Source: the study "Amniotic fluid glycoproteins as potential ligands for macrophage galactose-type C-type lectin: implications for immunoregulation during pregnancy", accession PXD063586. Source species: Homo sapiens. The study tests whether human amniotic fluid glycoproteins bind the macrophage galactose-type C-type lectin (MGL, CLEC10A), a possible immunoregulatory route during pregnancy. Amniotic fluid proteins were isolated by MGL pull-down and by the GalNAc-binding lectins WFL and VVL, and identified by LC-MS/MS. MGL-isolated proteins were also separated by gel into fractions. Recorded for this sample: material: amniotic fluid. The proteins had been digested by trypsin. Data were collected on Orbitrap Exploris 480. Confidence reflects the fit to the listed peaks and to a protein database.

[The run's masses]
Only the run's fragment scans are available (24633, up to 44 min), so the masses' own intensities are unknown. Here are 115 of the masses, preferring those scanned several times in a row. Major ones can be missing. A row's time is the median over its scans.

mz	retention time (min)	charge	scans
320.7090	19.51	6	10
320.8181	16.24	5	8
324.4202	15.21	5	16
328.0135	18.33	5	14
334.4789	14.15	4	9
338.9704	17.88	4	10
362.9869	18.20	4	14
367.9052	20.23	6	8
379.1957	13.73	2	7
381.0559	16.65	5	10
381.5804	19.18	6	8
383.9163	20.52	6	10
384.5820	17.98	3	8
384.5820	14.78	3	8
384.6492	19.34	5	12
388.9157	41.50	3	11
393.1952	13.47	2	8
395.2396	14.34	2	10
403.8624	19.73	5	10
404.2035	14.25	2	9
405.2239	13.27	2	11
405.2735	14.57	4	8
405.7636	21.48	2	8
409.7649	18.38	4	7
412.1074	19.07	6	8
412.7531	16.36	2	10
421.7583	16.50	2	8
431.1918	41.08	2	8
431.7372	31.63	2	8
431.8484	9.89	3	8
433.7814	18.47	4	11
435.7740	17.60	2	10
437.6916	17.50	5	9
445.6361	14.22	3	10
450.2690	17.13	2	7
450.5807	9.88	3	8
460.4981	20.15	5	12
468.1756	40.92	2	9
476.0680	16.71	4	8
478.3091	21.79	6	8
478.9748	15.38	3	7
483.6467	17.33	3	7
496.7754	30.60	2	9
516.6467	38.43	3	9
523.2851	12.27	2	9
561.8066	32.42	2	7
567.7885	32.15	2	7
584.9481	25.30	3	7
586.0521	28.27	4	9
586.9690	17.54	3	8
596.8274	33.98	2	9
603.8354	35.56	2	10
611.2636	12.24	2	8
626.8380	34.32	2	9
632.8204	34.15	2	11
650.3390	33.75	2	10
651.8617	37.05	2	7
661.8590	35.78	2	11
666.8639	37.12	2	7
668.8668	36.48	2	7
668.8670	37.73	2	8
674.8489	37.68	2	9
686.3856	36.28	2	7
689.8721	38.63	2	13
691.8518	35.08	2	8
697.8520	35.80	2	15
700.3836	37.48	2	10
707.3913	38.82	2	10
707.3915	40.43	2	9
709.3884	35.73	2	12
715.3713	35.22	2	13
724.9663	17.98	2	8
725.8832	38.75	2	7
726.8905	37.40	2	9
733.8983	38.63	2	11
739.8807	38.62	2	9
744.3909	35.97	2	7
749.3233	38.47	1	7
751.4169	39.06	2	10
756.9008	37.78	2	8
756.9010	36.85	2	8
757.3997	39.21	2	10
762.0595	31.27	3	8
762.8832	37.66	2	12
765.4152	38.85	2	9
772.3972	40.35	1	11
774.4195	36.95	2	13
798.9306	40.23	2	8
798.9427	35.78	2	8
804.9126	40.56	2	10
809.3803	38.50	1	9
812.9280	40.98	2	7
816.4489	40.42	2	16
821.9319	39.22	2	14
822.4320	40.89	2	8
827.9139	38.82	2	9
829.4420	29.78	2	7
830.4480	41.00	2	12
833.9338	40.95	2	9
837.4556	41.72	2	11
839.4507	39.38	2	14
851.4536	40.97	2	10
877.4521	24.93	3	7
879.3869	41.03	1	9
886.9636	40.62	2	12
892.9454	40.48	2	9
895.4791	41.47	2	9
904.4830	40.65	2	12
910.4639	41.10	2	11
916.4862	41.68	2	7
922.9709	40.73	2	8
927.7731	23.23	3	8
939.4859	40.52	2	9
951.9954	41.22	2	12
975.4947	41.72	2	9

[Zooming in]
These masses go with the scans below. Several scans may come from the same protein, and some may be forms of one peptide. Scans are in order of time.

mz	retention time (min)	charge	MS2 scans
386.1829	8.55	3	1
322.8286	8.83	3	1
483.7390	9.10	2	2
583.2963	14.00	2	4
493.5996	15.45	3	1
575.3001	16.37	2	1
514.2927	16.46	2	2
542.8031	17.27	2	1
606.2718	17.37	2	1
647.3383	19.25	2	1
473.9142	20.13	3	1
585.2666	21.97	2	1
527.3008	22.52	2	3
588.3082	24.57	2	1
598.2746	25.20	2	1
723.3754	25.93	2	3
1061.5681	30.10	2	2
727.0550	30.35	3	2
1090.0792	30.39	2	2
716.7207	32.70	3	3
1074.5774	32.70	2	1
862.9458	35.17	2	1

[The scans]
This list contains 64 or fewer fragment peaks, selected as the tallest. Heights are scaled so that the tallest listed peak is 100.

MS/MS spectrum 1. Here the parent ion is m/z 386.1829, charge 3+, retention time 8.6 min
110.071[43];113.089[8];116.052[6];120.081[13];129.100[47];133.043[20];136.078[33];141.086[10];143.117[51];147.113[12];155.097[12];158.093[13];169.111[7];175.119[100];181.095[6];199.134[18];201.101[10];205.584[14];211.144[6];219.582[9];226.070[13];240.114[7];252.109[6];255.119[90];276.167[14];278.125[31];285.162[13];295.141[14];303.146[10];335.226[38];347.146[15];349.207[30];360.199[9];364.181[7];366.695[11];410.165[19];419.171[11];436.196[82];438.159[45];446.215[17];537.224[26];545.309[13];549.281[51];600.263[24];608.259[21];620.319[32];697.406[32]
First choice: [Delta:H(2)C(2)]-GGHC[Carbamidomethyl]VALC[Carbamidomethyl]TR (confidence 80%)
Source protein: Bone marrow proteoglycan (PRG2, P13727), if the peptide is right
Marked peaks:
  110.071 imm H
  133.043 imm C(cam)
  158.093 y1-NH3
  175.119 y1
  219.582 b4²⁺
  276.167 y2
  278.125 b3
  360.199 y6²⁺
  419.171 y3-NH3
  436.196 y3
  438.159 b4
  537.224 b5
  549.281 y4
  608.259 b6
  620.319 y5

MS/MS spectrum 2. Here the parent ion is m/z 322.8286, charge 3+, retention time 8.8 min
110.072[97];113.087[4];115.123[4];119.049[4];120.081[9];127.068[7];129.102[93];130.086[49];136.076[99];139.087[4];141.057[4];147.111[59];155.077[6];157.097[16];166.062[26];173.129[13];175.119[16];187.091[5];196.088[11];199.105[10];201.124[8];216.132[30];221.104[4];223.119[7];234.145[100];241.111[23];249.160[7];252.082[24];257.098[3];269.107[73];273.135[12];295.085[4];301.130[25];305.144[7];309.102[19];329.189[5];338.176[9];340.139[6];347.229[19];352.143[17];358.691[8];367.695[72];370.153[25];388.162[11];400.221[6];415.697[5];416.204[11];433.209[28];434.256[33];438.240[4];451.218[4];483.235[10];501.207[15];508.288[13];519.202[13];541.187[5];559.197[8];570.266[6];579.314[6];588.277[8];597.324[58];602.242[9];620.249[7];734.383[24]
First choice: TMHYSISK (confidence 99%)
Source protein: Vascular endothelial growth factor receptor 1 (FLT1, P17948)
Marked peaks:
  110.072 imm H
  129.102 y1-H2O
  130.086 y1-NH3
  136.076 imm Y
  147.111 y1
  173.129 internal-SI-CO
  201.124 internal-SI
  216.132 y2-H2O
  234.145 y2
  241.111 internal-MH-CO
  269.107 internal-MH
  273.135 internal-HY-CO
  301.130 internal-HY
  347.229 y3
  352.143 b3-H2O
  358.691 y6-H2O²⁺
  367.695 y6²⁺
  370.153 b3
  388.162 internal-HYS
  433.209 y7²⁺
  434.256 y4
  451.218 internal-YSIS
  519.202 internal-MHYS
  579.314 y5-H2O
  597.324 y5
  602.242 b5-H2O
  620.249 b5
  734.383 y6

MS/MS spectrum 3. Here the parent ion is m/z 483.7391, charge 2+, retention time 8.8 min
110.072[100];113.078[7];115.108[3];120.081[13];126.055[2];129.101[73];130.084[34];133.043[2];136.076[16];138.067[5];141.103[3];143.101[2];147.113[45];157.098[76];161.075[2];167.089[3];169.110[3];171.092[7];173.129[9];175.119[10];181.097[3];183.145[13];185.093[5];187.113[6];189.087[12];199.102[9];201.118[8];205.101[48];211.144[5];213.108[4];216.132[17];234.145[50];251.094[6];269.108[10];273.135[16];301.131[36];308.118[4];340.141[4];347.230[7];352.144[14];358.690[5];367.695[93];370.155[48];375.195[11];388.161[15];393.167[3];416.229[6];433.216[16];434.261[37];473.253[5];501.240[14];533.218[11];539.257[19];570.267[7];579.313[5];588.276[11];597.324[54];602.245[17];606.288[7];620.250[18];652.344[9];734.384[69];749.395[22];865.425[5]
Same neutral mass as scan 2, in a different charge state and at about the same time. The peaks in common include that scan's y1, y2, y3, y4, y5, y6, y6²⁺ and y7²⁺.
First choice: TMHYSISK (confidence 99%)
Source protein: Vascular endothelial growth factor receptor 1 (FLT1, P17948)
Marked peaks:
  110.072 imm H
  129.101 y1-H2O
  130.084 y1-NH3
  136.076 imm Y
  147.113 y1
  205.101 a2
  216.132 y2-H2O
  234.145 y2
  269.108 internal-MH
  273.135 internal-HY-CO
  301.131 internal-HY
  347.230 y3
  352.144 b3-H2O
  358.690 y6-H2O²⁺
  367.695 y6²⁺
  370.155 b3
  388.161 internal-HYS
  433.216 y7²⁺
  434.261 y4
  533.218 b4
  579.313 y5-H2O
  597.324 y5
  602.245 b5-H2O
  620.250 b5
  734.384 y6
  865.425 y7

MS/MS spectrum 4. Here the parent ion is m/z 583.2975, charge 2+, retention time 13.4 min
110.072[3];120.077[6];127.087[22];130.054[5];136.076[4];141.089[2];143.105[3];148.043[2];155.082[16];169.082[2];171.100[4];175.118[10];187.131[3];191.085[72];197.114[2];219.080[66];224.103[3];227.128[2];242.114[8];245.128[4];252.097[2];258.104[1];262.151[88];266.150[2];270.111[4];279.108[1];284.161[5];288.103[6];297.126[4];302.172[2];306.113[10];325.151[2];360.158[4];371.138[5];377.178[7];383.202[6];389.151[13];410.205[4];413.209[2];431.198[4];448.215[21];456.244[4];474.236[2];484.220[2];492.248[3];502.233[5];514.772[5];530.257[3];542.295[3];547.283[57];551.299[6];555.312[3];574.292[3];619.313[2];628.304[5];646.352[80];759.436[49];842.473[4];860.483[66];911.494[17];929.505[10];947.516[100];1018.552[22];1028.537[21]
First choice: M[Oxidation]ASTLVVADSR (confidence 99%)
Source protein: Vascular endothelial growth factor receptor 1 (FLT1, P17948)
Marked peaks:
  155.082 b2-CH4SO
  175.118 y1
  191.085 a2
  219.080 b2
  242.114 b3-CH4SO
  245.128 y2-NH3
  262.151 y2
  284.161 internal-STL-H2O
  288.103 b3-H2O
  302.172 internal-STL
  306.113 b3
  377.178 y3
  389.151 b4-H2O
  448.215 y4
  456.244 b5-CH4SO
  502.233 b5-H2O
  530.257 y5-NH3
  547.283 y5
  551.299 p-CH4SO²⁺
  555.312 b6-CH4SO
  574.292 p-H2O²⁺
  619.313 b6
  646.352 y6
  759.436 y7
  842.473 y8-H2O
  860.483 y8
  929.505 y9-H2O
  947.516 y9
  1018.552 y10

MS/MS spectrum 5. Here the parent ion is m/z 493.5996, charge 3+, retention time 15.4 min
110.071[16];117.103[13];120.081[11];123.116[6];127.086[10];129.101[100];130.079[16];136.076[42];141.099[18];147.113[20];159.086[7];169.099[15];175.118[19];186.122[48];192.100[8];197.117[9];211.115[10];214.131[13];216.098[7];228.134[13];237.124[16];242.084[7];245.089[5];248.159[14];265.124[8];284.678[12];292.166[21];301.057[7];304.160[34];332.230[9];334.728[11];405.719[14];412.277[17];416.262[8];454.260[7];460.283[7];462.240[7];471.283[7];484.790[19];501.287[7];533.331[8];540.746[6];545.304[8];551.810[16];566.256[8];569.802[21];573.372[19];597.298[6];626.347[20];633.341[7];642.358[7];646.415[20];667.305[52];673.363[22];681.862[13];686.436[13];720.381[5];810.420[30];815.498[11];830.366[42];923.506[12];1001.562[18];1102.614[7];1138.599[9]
First choice: NVYTGEEILQK[Carbamidomethyl]K (confidence 75%)
Source protein: Vascular endothelial growth factor receptor 1 (FLT1, P17948), if the peptide is right
Marked peaks:
  129.101 y1-H2O
  136.076 imm Y
  147.113 y1
  186.122 a2
  332.230 y2
  460.283 y3
  501.287 y8²⁺
  551.810 y9²⁺
  573.372 y4
  633.341 y10²⁺
  815.498 y6
  1001.562 y8
  1102.614 y9

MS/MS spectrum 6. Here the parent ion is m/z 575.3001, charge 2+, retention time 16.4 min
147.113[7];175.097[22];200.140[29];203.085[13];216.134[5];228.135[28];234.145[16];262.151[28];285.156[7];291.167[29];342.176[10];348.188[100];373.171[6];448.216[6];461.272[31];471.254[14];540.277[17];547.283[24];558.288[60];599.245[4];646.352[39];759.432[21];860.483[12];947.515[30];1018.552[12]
Relative to scan 4, the neutral mass is about 15.99 Da lighter. Shared peaks include scan 4's y2, y4, y5, y6, y7, y8, y9 and y10. Moved by the same mass: that scan's b2 to 203.085.
First choice: MASTLVVADSR (confidence 99%)
Source protein: Vascular endothelial growth factor receptor 1 (FLT1, P17948)
Marked peaks:
  203.085 b2
  262.151 y2
  373.171 internal-VADS
  448.216 y4
  547.283 y5
  646.352 y6
  759.432 y7
  860.483 y8
  947.515 y9
  1018.552 y10

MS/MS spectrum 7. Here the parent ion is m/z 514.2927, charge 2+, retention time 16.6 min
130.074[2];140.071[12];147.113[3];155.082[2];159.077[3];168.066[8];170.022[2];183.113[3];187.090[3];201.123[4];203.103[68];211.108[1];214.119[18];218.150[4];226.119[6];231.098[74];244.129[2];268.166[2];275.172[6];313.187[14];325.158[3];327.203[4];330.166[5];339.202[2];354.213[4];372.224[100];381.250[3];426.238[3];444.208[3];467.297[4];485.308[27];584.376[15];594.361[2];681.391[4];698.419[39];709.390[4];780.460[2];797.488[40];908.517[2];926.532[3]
First choice: TEVNVLPGAK (confidence 99%)
Source protein: Inter-alpha-trypsin inhibitor heavy chain H2 (ITIH2, P19823)
Marked peaks:
  147.113 y1
  155.082 internal-PG
  201.123 y2-NH3
  203.103 a2
  214.119 internal-VN
  218.150 y2
  226.119 internal-PGA
  231.098 b2
  268.166 internal-LPG
  275.172 y3
  313.187 internal-VNV
  327.203 internal-NVL
  330.166 b3
  339.202 internal-LPGA
  354.213 y4-H2O
  372.224 y4
  444.208 b4
  485.308 y5
  584.376 y6
  681.391 y7-NH3
  698.419 y7
  780.460 y8-NH3
  797.488 y8
  908.517 y9-H2O
  926.532 y9

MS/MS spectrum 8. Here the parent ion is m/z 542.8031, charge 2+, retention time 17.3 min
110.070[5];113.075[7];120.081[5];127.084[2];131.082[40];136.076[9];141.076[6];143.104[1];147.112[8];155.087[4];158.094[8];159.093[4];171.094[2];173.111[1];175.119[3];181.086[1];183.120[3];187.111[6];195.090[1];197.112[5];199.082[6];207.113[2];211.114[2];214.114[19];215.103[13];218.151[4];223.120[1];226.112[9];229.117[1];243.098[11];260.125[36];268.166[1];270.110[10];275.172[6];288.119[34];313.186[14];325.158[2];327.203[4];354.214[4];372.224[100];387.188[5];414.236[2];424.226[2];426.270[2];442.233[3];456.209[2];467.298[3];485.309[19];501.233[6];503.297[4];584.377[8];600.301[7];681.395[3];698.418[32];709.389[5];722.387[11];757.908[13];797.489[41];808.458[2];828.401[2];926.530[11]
Compared with scan 7, this peptide measures about 57.02 Da heavier. Recurring here: that scan's y2, y3, y4, y5, y6, y7, y8 and y9. Moved by the same mass: that scan's b2 to 288.119, b3 to 387.188, b4 to 501.233.
First choice: [Carbamidomethyl]-TEVNVLPGAK (confidence 85%)
Source protein: Inter-alpha-trypsin inhibitor heavy chain H2 (ITIH2, P19823)
Marked peaks:
  131.082 a1
  147.112 y1
  218.151 y2
  229.117 internal-EV
  260.125 a2
  268.166 internal-LPG
  270.110 b2-H2O
  275.172 y3
  288.119 b2
  313.186 internal-VNV
  327.203 internal-NVL
  354.214 y4-H2O
  372.224 y4
  387.188 b3
  426.270 internal-VNVL
  442.233 internal-EVNV
  485.309 y5
  501.233 b4
  584.377 y6
  600.301 b5
  681.395 y7-NH3
  698.418 y7
  797.489 y8
  926.530 y9

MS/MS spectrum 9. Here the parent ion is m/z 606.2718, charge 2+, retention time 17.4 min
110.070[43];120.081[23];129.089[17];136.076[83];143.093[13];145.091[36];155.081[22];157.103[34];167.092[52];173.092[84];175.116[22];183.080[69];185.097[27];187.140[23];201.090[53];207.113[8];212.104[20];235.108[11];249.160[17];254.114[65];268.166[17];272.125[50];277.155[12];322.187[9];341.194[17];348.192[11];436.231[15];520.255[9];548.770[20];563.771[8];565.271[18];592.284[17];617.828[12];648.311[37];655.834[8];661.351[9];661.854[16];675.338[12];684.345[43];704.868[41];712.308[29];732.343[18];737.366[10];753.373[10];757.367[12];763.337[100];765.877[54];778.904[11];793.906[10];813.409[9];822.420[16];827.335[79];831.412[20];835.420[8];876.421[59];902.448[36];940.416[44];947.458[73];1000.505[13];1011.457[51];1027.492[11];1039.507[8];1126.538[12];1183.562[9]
First choice: [Delta:H(2)C(2)]-SSALDM[Oxidation]ENFR (confidence 85%)
Source protein: Inter-alpha-trypsin inhibitor heavy chain H2 (ITIH2, P19823)
Marked peaks:
  120.081 imm F
  173.092 a2
  175.116 y1
  201.090 b2
  254.114 b3-H2O
  272.125 b3
  322.187 y2
  436.231 y3
  565.271 y4
  648.311 y5-CH4SO
  712.308 y5
  763.337 y6-CH4SO
  827.335 y6
  876.421 y7-CH4SO
  940.416 y7
  947.458 y8-CH4SO
  1011.457 y8

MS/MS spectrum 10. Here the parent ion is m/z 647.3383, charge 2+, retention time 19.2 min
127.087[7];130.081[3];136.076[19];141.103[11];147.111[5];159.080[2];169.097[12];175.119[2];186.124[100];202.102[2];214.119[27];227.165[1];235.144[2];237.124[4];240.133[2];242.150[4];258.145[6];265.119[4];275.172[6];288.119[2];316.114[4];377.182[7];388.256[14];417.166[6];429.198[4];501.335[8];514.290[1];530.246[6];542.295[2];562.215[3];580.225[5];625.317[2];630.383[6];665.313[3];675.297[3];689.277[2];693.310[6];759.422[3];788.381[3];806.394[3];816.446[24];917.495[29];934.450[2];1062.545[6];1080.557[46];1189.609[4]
First choice: NVYTGEEILQK (confidence 99%)
Source protein: Vascular endothelial growth factor receptor 1 (FLT1, P17948)
Marked peaks:
  136.076 imm Y
  147.111 y1
  186.124 a2
  214.119 b2
  237.124 internal-YT-CO
  242.150 internal-LQ
  258.145 y2-NH3
  265.119 internal-YT
  275.172 y2
  288.119 internal-TGE
  316.114 internal-GEE
  377.182 b3
  388.256 y3
  429.198 internal-GEEI
  501.335 y4
  630.383 y5
  759.422 y6
  816.446 y7
  917.495 y8
  1062.545 y9-H2O
  1080.557 y9

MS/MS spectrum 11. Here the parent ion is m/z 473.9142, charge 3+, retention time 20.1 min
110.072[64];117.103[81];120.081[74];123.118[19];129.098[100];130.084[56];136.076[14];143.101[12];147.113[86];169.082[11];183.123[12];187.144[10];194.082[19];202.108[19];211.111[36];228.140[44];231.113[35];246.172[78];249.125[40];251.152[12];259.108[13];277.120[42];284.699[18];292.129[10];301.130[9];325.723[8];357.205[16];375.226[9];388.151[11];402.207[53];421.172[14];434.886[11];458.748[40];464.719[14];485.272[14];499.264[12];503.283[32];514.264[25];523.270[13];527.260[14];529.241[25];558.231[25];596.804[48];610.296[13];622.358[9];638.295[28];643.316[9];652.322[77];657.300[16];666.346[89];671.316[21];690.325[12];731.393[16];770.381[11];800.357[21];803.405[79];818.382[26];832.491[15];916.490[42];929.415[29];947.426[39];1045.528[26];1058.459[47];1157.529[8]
First choice: VQFELHYQEVK (confidence 99%)
Source protein: Inter-alpha-trypsin inhibitor heavy chain H2 (ITIH2, P19823)
Marked peaks:
  110.072 imm H
  120.081 imm F
  130.084 y1-NH3
  136.076 imm Y
  147.113 y1
  211.111 b2-NH3
  249.125 internal-FE-CO
  251.152 internal-LH
  259.108 internal-FE-H2O
  277.120 internal-FE
  292.129 internal-YQ
  301.130 internal-HY
  375.226 y3
  402.207 y6²⁺
  421.172 internal-YQE
  458.748 y7²⁺
  485.272 y4-H2O
  503.283 y4
  514.264 y8-H2O²⁺
  523.270 y8²⁺
  527.260 internal-FELH
  558.231 internal-HYQE
  596.804 y9²⁺
  652.322 y10-NH3²⁺
  666.346 y5
  803.405 y6
  916.490 y7
  1157.529 b9-NH3

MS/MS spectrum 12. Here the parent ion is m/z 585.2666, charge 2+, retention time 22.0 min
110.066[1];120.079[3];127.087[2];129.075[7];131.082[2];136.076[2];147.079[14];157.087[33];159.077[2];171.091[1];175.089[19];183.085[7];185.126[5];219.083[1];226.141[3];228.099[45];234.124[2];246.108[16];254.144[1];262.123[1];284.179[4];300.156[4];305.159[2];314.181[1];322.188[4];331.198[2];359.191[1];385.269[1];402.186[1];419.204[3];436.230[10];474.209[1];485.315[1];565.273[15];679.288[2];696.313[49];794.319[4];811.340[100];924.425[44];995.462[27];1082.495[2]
Against scan 9, this peptide measures about 42.01 Da lighter. Shared peaks include that scan's y2, y3 and y4.
First choice: SSALDMENFR (confidence 99%)
Source protein: Inter-alpha-trypsin inhibitor heavy chain H2 (ITIH2, P19823)
Marked peaks:
  120.079 imm F
  131.082 internal-SA-CO
  159.077 internal-SA
  228.099 b3-H2O
  246.108 b3
  300.156 internal-ALD
  305.159 y2-NH3
  322.188 y2
  331.198 a4
  359.191 b4
  419.204 y3-NH3
  436.230 y3
  565.273 y4
  679.288 y5-NH3
  696.313 y5
  794.319 y6-NH3
  811.340 y6
  924.425 y7
  995.462 y8
  1082.495 y9

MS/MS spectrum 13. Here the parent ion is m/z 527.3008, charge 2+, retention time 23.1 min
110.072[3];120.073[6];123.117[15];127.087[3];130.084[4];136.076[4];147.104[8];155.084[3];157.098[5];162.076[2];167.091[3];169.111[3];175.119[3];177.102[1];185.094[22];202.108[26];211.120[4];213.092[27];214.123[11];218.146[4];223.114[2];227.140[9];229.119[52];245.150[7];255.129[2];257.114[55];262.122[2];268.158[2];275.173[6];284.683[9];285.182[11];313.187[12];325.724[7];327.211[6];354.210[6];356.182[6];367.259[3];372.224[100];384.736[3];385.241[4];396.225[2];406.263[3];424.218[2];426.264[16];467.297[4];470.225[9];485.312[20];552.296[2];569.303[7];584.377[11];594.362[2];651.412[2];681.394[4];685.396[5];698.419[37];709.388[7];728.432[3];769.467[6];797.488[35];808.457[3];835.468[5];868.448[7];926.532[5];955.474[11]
Compared with scan 7, the neutral mass is about 26.02 Da heavier. Shared peaks include that scan's y3, y4, y5, y6, y7, y8 and y9. Shifted by that mass: scan 7's b2 to 257.114, b3 to 356.182, b4 to 470.225.
First choice: [Delta:H(2)C(2)]-TEVNVLPGAK (confidence 85%)
Source protein: Inter-alpha-trypsin inhibitor heavy chain H2 (ITIH2, P19823)
Marked peaks:
  130.084 y1-NH3
  229.119 a2
  257.114 b2
  275.173 y3
  313.187 internal-VNV
  356.182 b3
  372.224 y4
  470.225 b4
  485.312 y5
  584.377 y6
  681.394 y7-NH3
  698.419 y7
  797.488 y8
  926.532 y9

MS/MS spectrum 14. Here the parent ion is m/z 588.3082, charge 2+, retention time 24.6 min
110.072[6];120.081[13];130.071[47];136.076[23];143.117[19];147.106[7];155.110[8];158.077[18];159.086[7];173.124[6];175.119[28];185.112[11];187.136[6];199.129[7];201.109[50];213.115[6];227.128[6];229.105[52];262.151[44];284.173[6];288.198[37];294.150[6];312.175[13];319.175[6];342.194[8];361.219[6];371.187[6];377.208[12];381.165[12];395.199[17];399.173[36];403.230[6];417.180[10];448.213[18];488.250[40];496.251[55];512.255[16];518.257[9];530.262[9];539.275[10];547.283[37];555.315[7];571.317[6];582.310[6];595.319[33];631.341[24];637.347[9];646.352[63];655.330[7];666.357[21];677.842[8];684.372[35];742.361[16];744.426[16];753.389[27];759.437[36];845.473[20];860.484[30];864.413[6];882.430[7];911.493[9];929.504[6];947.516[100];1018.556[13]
Relative to scan 6, this peptide measures about 26.02 Da heavier. The peaks in common include that scan's y2, y4, y5, y6, y7, y8, y9 and y10.
First choice: [Delta:H(2)C(2)]-MASTLVVADSR (confidence 85%)
Source protein: Vascular endothelial growth factor receptor 1 (FLT1, P17948)
Marked peaks:
  130.071 a1
  175.119 y1
  201.109 a2
  262.151 y2
  399.173 b4-H2O
  417.180 b4
  448.213 y4
  512.255 b5-H2O
  530.262 b5
  547.283 y5
  646.352 y6
  759.437 y7
  860.484 y8
  929.504 y9-H2O
  947.516 y9
  1018.556 y10

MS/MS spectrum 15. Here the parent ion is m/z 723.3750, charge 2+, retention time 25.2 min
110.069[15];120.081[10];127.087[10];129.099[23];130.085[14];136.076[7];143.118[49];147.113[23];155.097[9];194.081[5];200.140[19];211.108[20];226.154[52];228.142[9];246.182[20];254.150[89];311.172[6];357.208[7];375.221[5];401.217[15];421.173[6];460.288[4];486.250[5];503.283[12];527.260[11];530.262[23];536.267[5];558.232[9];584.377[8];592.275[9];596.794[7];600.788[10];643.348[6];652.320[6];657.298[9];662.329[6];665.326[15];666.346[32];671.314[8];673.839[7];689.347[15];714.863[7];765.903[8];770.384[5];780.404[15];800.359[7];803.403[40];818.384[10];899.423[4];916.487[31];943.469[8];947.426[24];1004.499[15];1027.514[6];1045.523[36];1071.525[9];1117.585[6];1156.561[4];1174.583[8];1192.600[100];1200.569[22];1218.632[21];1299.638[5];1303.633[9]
Relative to scan 11, this peptide measures about 26.01 Da heavier. Shared peaks include scan 11's y1, y3, y4, y5, y6 and y7.
First choice: [Delta:H(2)C(2)]-VQFELHYQEVK (confidence 80%)
Source protein: Inter-alpha-trypsin inhibitor heavy chain H2 (ITIH2, P19823), if the peptide is right
Marked peaks:
  120.081 imm F
  130.085 y1-NH3
  136.076 imm Y
  147.113 y1
  226.154 a2
  246.182 y2
  254.150 b2
  375.221 y3
  401.217 b3
  421.173 internal-YQE
  503.283 y4
  527.260 b8-H2O²⁺
  530.262 b4
  536.267 b8²⁺
  558.232 internal-HYQE
  592.275 b9-NH3²⁺
  600.788 b9²⁺
  643.348 b5
  652.320 y10-NH3²⁺
  666.346 y5
  714.863 p-NH3²⁺
  780.404 b6
  803.403 y6
  916.487 y7
  943.469 b7
  1027.514 y8-H2O
  1045.523 y8
  1071.525 b8
  1174.583 y9-H2O
  1192.600 y9
  1200.569 b9
  1299.638 b10
  1303.633 y10-NH3

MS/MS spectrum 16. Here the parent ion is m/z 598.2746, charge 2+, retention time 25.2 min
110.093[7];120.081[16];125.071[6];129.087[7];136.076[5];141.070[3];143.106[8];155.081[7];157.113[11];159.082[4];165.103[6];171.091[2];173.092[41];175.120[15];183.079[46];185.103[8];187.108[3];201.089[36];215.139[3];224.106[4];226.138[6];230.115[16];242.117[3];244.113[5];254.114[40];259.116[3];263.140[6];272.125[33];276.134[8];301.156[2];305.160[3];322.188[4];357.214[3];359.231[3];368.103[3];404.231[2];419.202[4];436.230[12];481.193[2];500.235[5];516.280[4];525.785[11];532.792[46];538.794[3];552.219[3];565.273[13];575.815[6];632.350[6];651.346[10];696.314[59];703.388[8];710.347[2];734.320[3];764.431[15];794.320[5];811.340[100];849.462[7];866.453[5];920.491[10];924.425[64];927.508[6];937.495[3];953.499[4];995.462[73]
Compared with scan 9, this peptide measures about 15.99 Da lighter. The peaks in common include that scan's b2, b3, y1, y2, y3 and y4. Moved by the same mass: scan 9's y5 to 696.314, y6 to 811.340, y7 to 924.425, y8 to 995.462.
First choice: [Delta:H(2)C(2)]-SSALDMENFR (confidence 85%)
Source protein: Inter-alpha-trypsin inhibitor heavy chain H2 (ITIH2, P19823)
Marked peaks:
  120.081 imm F
  173.092 a2
  175.120 y1
  183.079 b2-H2O
  201.089 b2
  254.114 b3-H2O
  272.125 b3
  305.160 y2-NH3
  322.188 y2
  419.202 y3-NH3
  436.230 y3
  500.235 b5
  565.273 y4
  696.314 y5
  794.320 y6-NH3
  811.340 y6
  924.425 y7
  995.462 y8

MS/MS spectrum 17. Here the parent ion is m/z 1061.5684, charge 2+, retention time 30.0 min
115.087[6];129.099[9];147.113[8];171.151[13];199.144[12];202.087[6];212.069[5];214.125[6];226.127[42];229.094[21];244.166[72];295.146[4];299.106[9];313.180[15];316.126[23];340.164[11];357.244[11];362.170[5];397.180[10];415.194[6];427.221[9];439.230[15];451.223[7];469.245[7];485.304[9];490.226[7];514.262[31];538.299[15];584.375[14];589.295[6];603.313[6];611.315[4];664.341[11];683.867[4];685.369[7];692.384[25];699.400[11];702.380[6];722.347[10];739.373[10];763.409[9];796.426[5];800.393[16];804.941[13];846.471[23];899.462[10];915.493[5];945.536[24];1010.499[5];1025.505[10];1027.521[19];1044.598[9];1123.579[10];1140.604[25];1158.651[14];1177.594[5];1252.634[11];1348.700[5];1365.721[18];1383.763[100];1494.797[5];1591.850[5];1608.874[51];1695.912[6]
First choice: VVNNSPQPQNVVFDVQIPK (confidence 99%)
Source protein: Inter-alpha-trypsin inhibitor heavy chain H2 (ITIH2, P19823)
Marked peaks:
  147.113 y1
  171.151 a2
  199.144 b2
  229.094 internal-NN
  244.166 y2
  316.126 internal-NNS
  340.164 internal-PQN
  362.170 internal-VFD
  415.194 internal-VNNS
  439.230 internal-PQNV
  485.304 y4
  490.226 internal-FDVQ
  514.262 b5
  538.299 internal-PQNVV
  584.375 y5
  611.315 b6
  664.341 internal-PQPQNV
  683.867 y12-NH3²⁺
  685.369 internal-PQNVVF
  692.384 y12²⁺
  699.400 y6
  722.347 b7-NH3
  739.373 b7
  796.426 y14-NH3²⁺
  804.941 y14²⁺
  846.471 y7
  945.536 y8
  1044.598 y9
  1158.651 y10
  1177.594 b11
  1383.763 y12
  1494.797 y13-NH3
  1591.850 y14-NH3
  1608.874 y14
  1695.912 y15

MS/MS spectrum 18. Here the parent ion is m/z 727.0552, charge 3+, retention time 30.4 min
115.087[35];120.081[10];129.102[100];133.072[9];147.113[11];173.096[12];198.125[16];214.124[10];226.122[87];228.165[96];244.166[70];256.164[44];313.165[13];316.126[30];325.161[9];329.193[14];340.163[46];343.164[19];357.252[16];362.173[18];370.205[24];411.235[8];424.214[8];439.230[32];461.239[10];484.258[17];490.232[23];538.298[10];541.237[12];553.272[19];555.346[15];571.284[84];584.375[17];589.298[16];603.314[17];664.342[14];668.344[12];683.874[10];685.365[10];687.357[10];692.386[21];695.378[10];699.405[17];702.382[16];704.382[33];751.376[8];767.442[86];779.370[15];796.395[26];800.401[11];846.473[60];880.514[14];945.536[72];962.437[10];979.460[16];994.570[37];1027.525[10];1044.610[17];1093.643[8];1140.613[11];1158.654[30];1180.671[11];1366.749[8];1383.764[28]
Relative to scan 17, the neutral mass is about 57.02 Da heavier. The peaks in common include that scan's y5, y6, y7, y8, y9, y10, y12 and y12²⁺. Shifted by that mass: that scan's b2 to 256.164, b5 to 571.284, b7 to 796.395.
First choice: [Carbamidomethyl]-VVNNSPQPQNVVFDVQIPK (confidence 70%)
Source protein: Inter-alpha-trypsin inhibitor heavy chain H2 (ITIH2, P19823), if the peptide is right
Marked peaks:
  120.081 imm F
  129.102 a1
  147.113 y1
  244.166 y2
  256.164 b2
  316.126 internal-NNS
  340.163 internal-PQN
  343.164 internal-DVQ
  357.252 y3
  362.173 internal-VFD
  370.205 b3
  439.230 internal-PQNV
  461.239 internal-VVFD
  490.232 internal-FDVQ
  538.298 internal-PQNVV
  553.272 b5-H2O
  571.284 b5
  584.375 y5
  664.342 internal-PQPQNV
  683.874 y12-NH3²⁺
  685.365 internal-PQNVVF
  692.386 y12²⁺
  699.405 y6
  779.370 b7-NH3
  796.395 b7
  846.473 y7
  945.536 y8
  1044.610 y9
  1158.654 y10
  1366.749 y12-NH3
  1383.764 y12

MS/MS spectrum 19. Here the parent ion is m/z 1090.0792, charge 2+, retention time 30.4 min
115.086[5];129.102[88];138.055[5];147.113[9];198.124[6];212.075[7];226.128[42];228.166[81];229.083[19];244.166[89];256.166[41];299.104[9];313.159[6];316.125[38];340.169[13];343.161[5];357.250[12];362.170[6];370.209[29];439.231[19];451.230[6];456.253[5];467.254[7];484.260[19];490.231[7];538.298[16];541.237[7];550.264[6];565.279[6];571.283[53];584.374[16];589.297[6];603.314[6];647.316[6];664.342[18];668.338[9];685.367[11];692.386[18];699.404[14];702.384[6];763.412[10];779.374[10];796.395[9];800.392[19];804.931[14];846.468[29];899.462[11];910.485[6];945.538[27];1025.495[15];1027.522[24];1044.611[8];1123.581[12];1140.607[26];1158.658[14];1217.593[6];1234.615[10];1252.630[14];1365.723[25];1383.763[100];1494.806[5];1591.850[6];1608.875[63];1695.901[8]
Relative to scan 17, the neutral mass is about 57.02 Da heavier. Recurring here: that scan's y7, y8, y9, y10, y12, y12²⁺, y14 and y15. Shifted by that mass: scan 17's b2 to 256.166, b5 to 571.283, b6 to 668.338, b7 to 796.395, b11 to 1234.615.
First choice: [Carbamidomethyl]-VVNNSPQPQNVVFDVQIPK (confidence 65%)
Source protein: Inter-alpha-trypsin inhibitor heavy chain H2 (ITIH2, P19823), if the peptide is right
Marked peaks:
  129.102 a1
  147.113 y1
  244.166 y2
  256.166 b2
  316.125 internal-NNS
  343.161 internal-DVQ
  357.250 y3
  362.170 internal-VFD
  370.209 b3
  439.231 internal-PQNV
  451.230 internal-PQPQ
  490.231 internal-FDVQ
  538.298 internal-PQNVV
  571.283 b5
  584.374 y5
  664.342 internal-PQPQNV
  668.338 b6
  685.367 internal-PQNVVF
  692.386 y12²⁺
  699.404 y6
  779.374 b7-NH3
  796.395 b7
  846.468 y7
  945.538 y8
  1044.611 y9
  1158.658 y10
  1217.593 b11-NH3
  1234.615 b11
  1383.763 y12
  1494.806 y13-NH3
  1591.850 y14-NH3
  1608.875 y14
  1695.901 y15

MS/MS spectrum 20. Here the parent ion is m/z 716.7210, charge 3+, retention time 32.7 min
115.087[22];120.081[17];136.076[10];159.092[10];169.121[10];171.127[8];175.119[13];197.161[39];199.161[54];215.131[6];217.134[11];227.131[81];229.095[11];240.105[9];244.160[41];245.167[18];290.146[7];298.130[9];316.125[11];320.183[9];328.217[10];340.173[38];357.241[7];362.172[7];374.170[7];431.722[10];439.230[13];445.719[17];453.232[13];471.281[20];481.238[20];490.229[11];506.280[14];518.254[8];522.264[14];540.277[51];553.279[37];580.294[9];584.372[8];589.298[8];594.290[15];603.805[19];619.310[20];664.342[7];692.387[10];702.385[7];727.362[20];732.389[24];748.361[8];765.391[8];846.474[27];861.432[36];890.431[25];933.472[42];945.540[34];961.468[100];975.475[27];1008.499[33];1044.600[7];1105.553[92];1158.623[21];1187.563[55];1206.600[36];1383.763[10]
First choice: [Delta:H(2)C(2)]-VVNNSPQPQNVVFDVQIPK (confidence 40%)
Source protein: Inter-alpha-trypsin inhibitor heavy chain H2 (ITIH2, P19823), if the peptide is right
Marked peaks:
  120.081 imm F
  197.161 a2
  522.264 b5-H2O
  540.277 b5
  584.372 y5
  692.387 y12²⁺
  748.361 b7-NH3
  765.391 b7
  846.474 y7
  945.540 y8
  1044.600 y9
  1383.763 y12

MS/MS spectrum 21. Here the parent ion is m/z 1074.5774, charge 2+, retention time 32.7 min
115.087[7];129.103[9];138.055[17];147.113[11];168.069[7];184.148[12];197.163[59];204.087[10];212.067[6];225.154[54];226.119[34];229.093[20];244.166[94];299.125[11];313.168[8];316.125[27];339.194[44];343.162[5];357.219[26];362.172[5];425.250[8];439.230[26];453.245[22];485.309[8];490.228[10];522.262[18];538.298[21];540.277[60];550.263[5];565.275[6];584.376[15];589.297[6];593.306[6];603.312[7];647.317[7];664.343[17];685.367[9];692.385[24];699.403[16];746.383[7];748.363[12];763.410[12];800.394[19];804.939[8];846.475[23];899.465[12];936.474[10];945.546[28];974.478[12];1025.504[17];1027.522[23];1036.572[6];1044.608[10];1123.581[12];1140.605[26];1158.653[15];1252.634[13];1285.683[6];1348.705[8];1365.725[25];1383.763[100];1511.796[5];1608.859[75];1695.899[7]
Relative to scan 17, this peptide measures about 26.02 Da heavier. Shared peaks include that scan's y8, y9, y10, y12, y12²⁺, y14, y14²⁺ and y15. Shifted by that mass: scan 17's b5 to 540.277.
First choice: [Delta:H(2)C(2)]-VVNNSPQPQNVVFDVQIPK (confidence 80%)
Source protein: Inter-alpha-trypsin inhibitor heavy chain H2 (ITIH2, P19823), if the peptide is right
Marked peaks:
  129.103 y1-H2O
  147.113 y1
  197.163 a2
  226.119 internal-PQ
  229.093 internal-NN
  244.166 y2
  316.125 internal-NNS
  343.162 internal-DVQ
  362.172 internal-VFD
  425.250 a4
  439.230 internal-PQNV
  453.245 b4
  485.309 y4
  490.228 internal-FDVQ
  522.262 b5-H2O
  538.298 internal-PQNVV
  540.277 b5
  565.275 internal-PQPQN
  584.376 y5
  664.343 internal-PQPQNV
  685.367 internal-PQNVVF
  692.385 y12²⁺
  699.403 y6
  748.363 b7-NH3
  804.939 y14²⁺
  846.475 y7
  945.546 y8
  1044.608 y9
  1158.653 y10
  1383.763 y12
  1608.859 y14
  1695.899 y15

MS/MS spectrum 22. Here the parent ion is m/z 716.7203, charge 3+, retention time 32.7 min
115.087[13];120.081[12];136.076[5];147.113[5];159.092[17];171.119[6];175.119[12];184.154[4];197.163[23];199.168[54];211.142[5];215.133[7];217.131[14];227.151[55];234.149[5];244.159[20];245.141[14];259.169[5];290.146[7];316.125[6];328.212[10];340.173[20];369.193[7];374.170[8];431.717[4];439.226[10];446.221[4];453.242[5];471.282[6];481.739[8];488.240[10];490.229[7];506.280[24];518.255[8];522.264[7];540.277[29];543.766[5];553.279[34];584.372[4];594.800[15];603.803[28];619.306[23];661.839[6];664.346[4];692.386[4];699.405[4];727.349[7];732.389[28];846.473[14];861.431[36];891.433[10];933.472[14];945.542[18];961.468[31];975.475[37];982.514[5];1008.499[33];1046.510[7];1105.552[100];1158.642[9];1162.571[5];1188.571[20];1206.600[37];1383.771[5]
First choice: [Delta:H(2)C(2)]-VVNNSPQPQNVVFDVQIPK (confidence 40%)
Source protein: Inter-alpha-trypsin inhibitor heavy chain H2 (ITIH2, P19823), if the peptide is right
Marked peaks:
  120.081 imm F
  147.113 y1
  197.163 a2
  453.242 b4
  522.264 b5-H2O
  540.277 b5
  584.372 y5
  692.386 y12²⁺
  699.405 y6
  846.473 y7
  945.542 y8
  1158.642 y10
  1383.771 y12

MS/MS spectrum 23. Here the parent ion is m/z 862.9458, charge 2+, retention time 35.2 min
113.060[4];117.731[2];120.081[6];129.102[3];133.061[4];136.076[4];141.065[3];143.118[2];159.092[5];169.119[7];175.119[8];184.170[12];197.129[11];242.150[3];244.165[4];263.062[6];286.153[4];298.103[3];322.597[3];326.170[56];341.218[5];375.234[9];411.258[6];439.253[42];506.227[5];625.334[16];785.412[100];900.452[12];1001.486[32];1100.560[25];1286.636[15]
First choice: [Delta:H(2)C(2)]-LGELWVTDPTPDSLR (confidence 90%)
Source protein: Tenascin-X (TNXB, P22105)
Marked peaks:
  159.092 imm W
  175.119 y1
  197.129 b2
  286.153 internal-WV
  326.170 b3
  375.234 y3
  411.258 a4
  439.253 b4
  625.334 b5
  785.412 y7
  900.452 y8
  1001.486 y9
  1100.560 y10
  1286.636 y11

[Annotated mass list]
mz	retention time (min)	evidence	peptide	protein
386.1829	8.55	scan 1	[Delta:H(2)C(2)]-GGHC[Carbamidomethyl]VALC[Carbamidomethyl]TR (uncertain)	PRG2, if the peptide is right
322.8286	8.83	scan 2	TMHYSISK	FLT1
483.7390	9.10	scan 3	TMHYSISK	FLT1
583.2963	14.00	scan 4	M[Oxidation]ASTLVVADSR	FLT1
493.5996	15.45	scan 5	NVYTGEEILQK[Carbamidomethyl]K (uncertain)	FLT1, if the peptide is right
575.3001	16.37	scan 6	MASTLVVADSR	FLT1
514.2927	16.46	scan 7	TEVNVLPGAK	ITIH2
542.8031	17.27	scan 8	[Carbamidomethyl]-TEVNVLPGAK	ITIH2
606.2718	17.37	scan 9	[Delta:H(2)C(2)]-SSALDM[Oxidation]ENFR	ITIH2
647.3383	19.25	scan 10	NVYTGEEILQK	FLT1
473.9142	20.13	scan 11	VQFELHYQEVK	ITIH2
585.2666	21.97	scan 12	SSALDMENFR	ITIH2
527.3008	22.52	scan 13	[Delta:H(2)C(2)]-TEVNVLPGAK	ITIH2
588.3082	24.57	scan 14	[Delta:H(2)C(2)]-MASTLVVADSR	FLT1
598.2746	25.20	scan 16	[Delta:H(2)C(2)]-SSALDMENFR	ITIH2
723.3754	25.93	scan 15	[Delta:H(2)C(2)]-VQFELHYQEVK (uncertain)	ITIH2, if the peptide is right
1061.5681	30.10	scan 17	VVNNSPQPQNVVFDVQIPK	ITIH2
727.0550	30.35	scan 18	[Carbamidomethyl]-VVNNSPQPQNVVFDVQIPK (uncertain)	ITIH2, if the peptide is right
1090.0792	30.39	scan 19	[Carbamidomethyl]-VVNNSPQPQNVVFDVQIPK (uncertain)	ITIH2, if the peptide is right
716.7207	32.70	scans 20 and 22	[Delta:H(2)C(2)]-VVNNSPQPQNVVFDVQIPK (only a guess)	ITIH2, if the peptide is right
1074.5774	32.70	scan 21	[Delta:H(2)C(2)]-VVNNSPQPQNVVFDVQIPK (uncertain)	ITIH2, if the peptide is right
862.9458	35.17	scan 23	[Delta:H(2)C(2)]-LGELWVTDPTPDSLR	TNXB

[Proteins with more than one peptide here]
- Scans 2, 3, 4, 6, 10 and 14: 3 peptides of Vascular endothelial growth factor receptor 1 (FLT1, P17948). These scans cover residues 518-528, 599-606 and 640-650 of its 1338 residues. Scan 5 may belong here too.
- Scans 7, 8, 9, 11, 12, 13, 16 and 17: 4 peptides of Inter-alpha-trypsin inhibitor heavy chain H2 (ITIH2, P19823). These scans cover residues 94-112 and 157-187 of its 946 residues. Scans 15, 18, 19, 20, 21 and 22 may belong here too.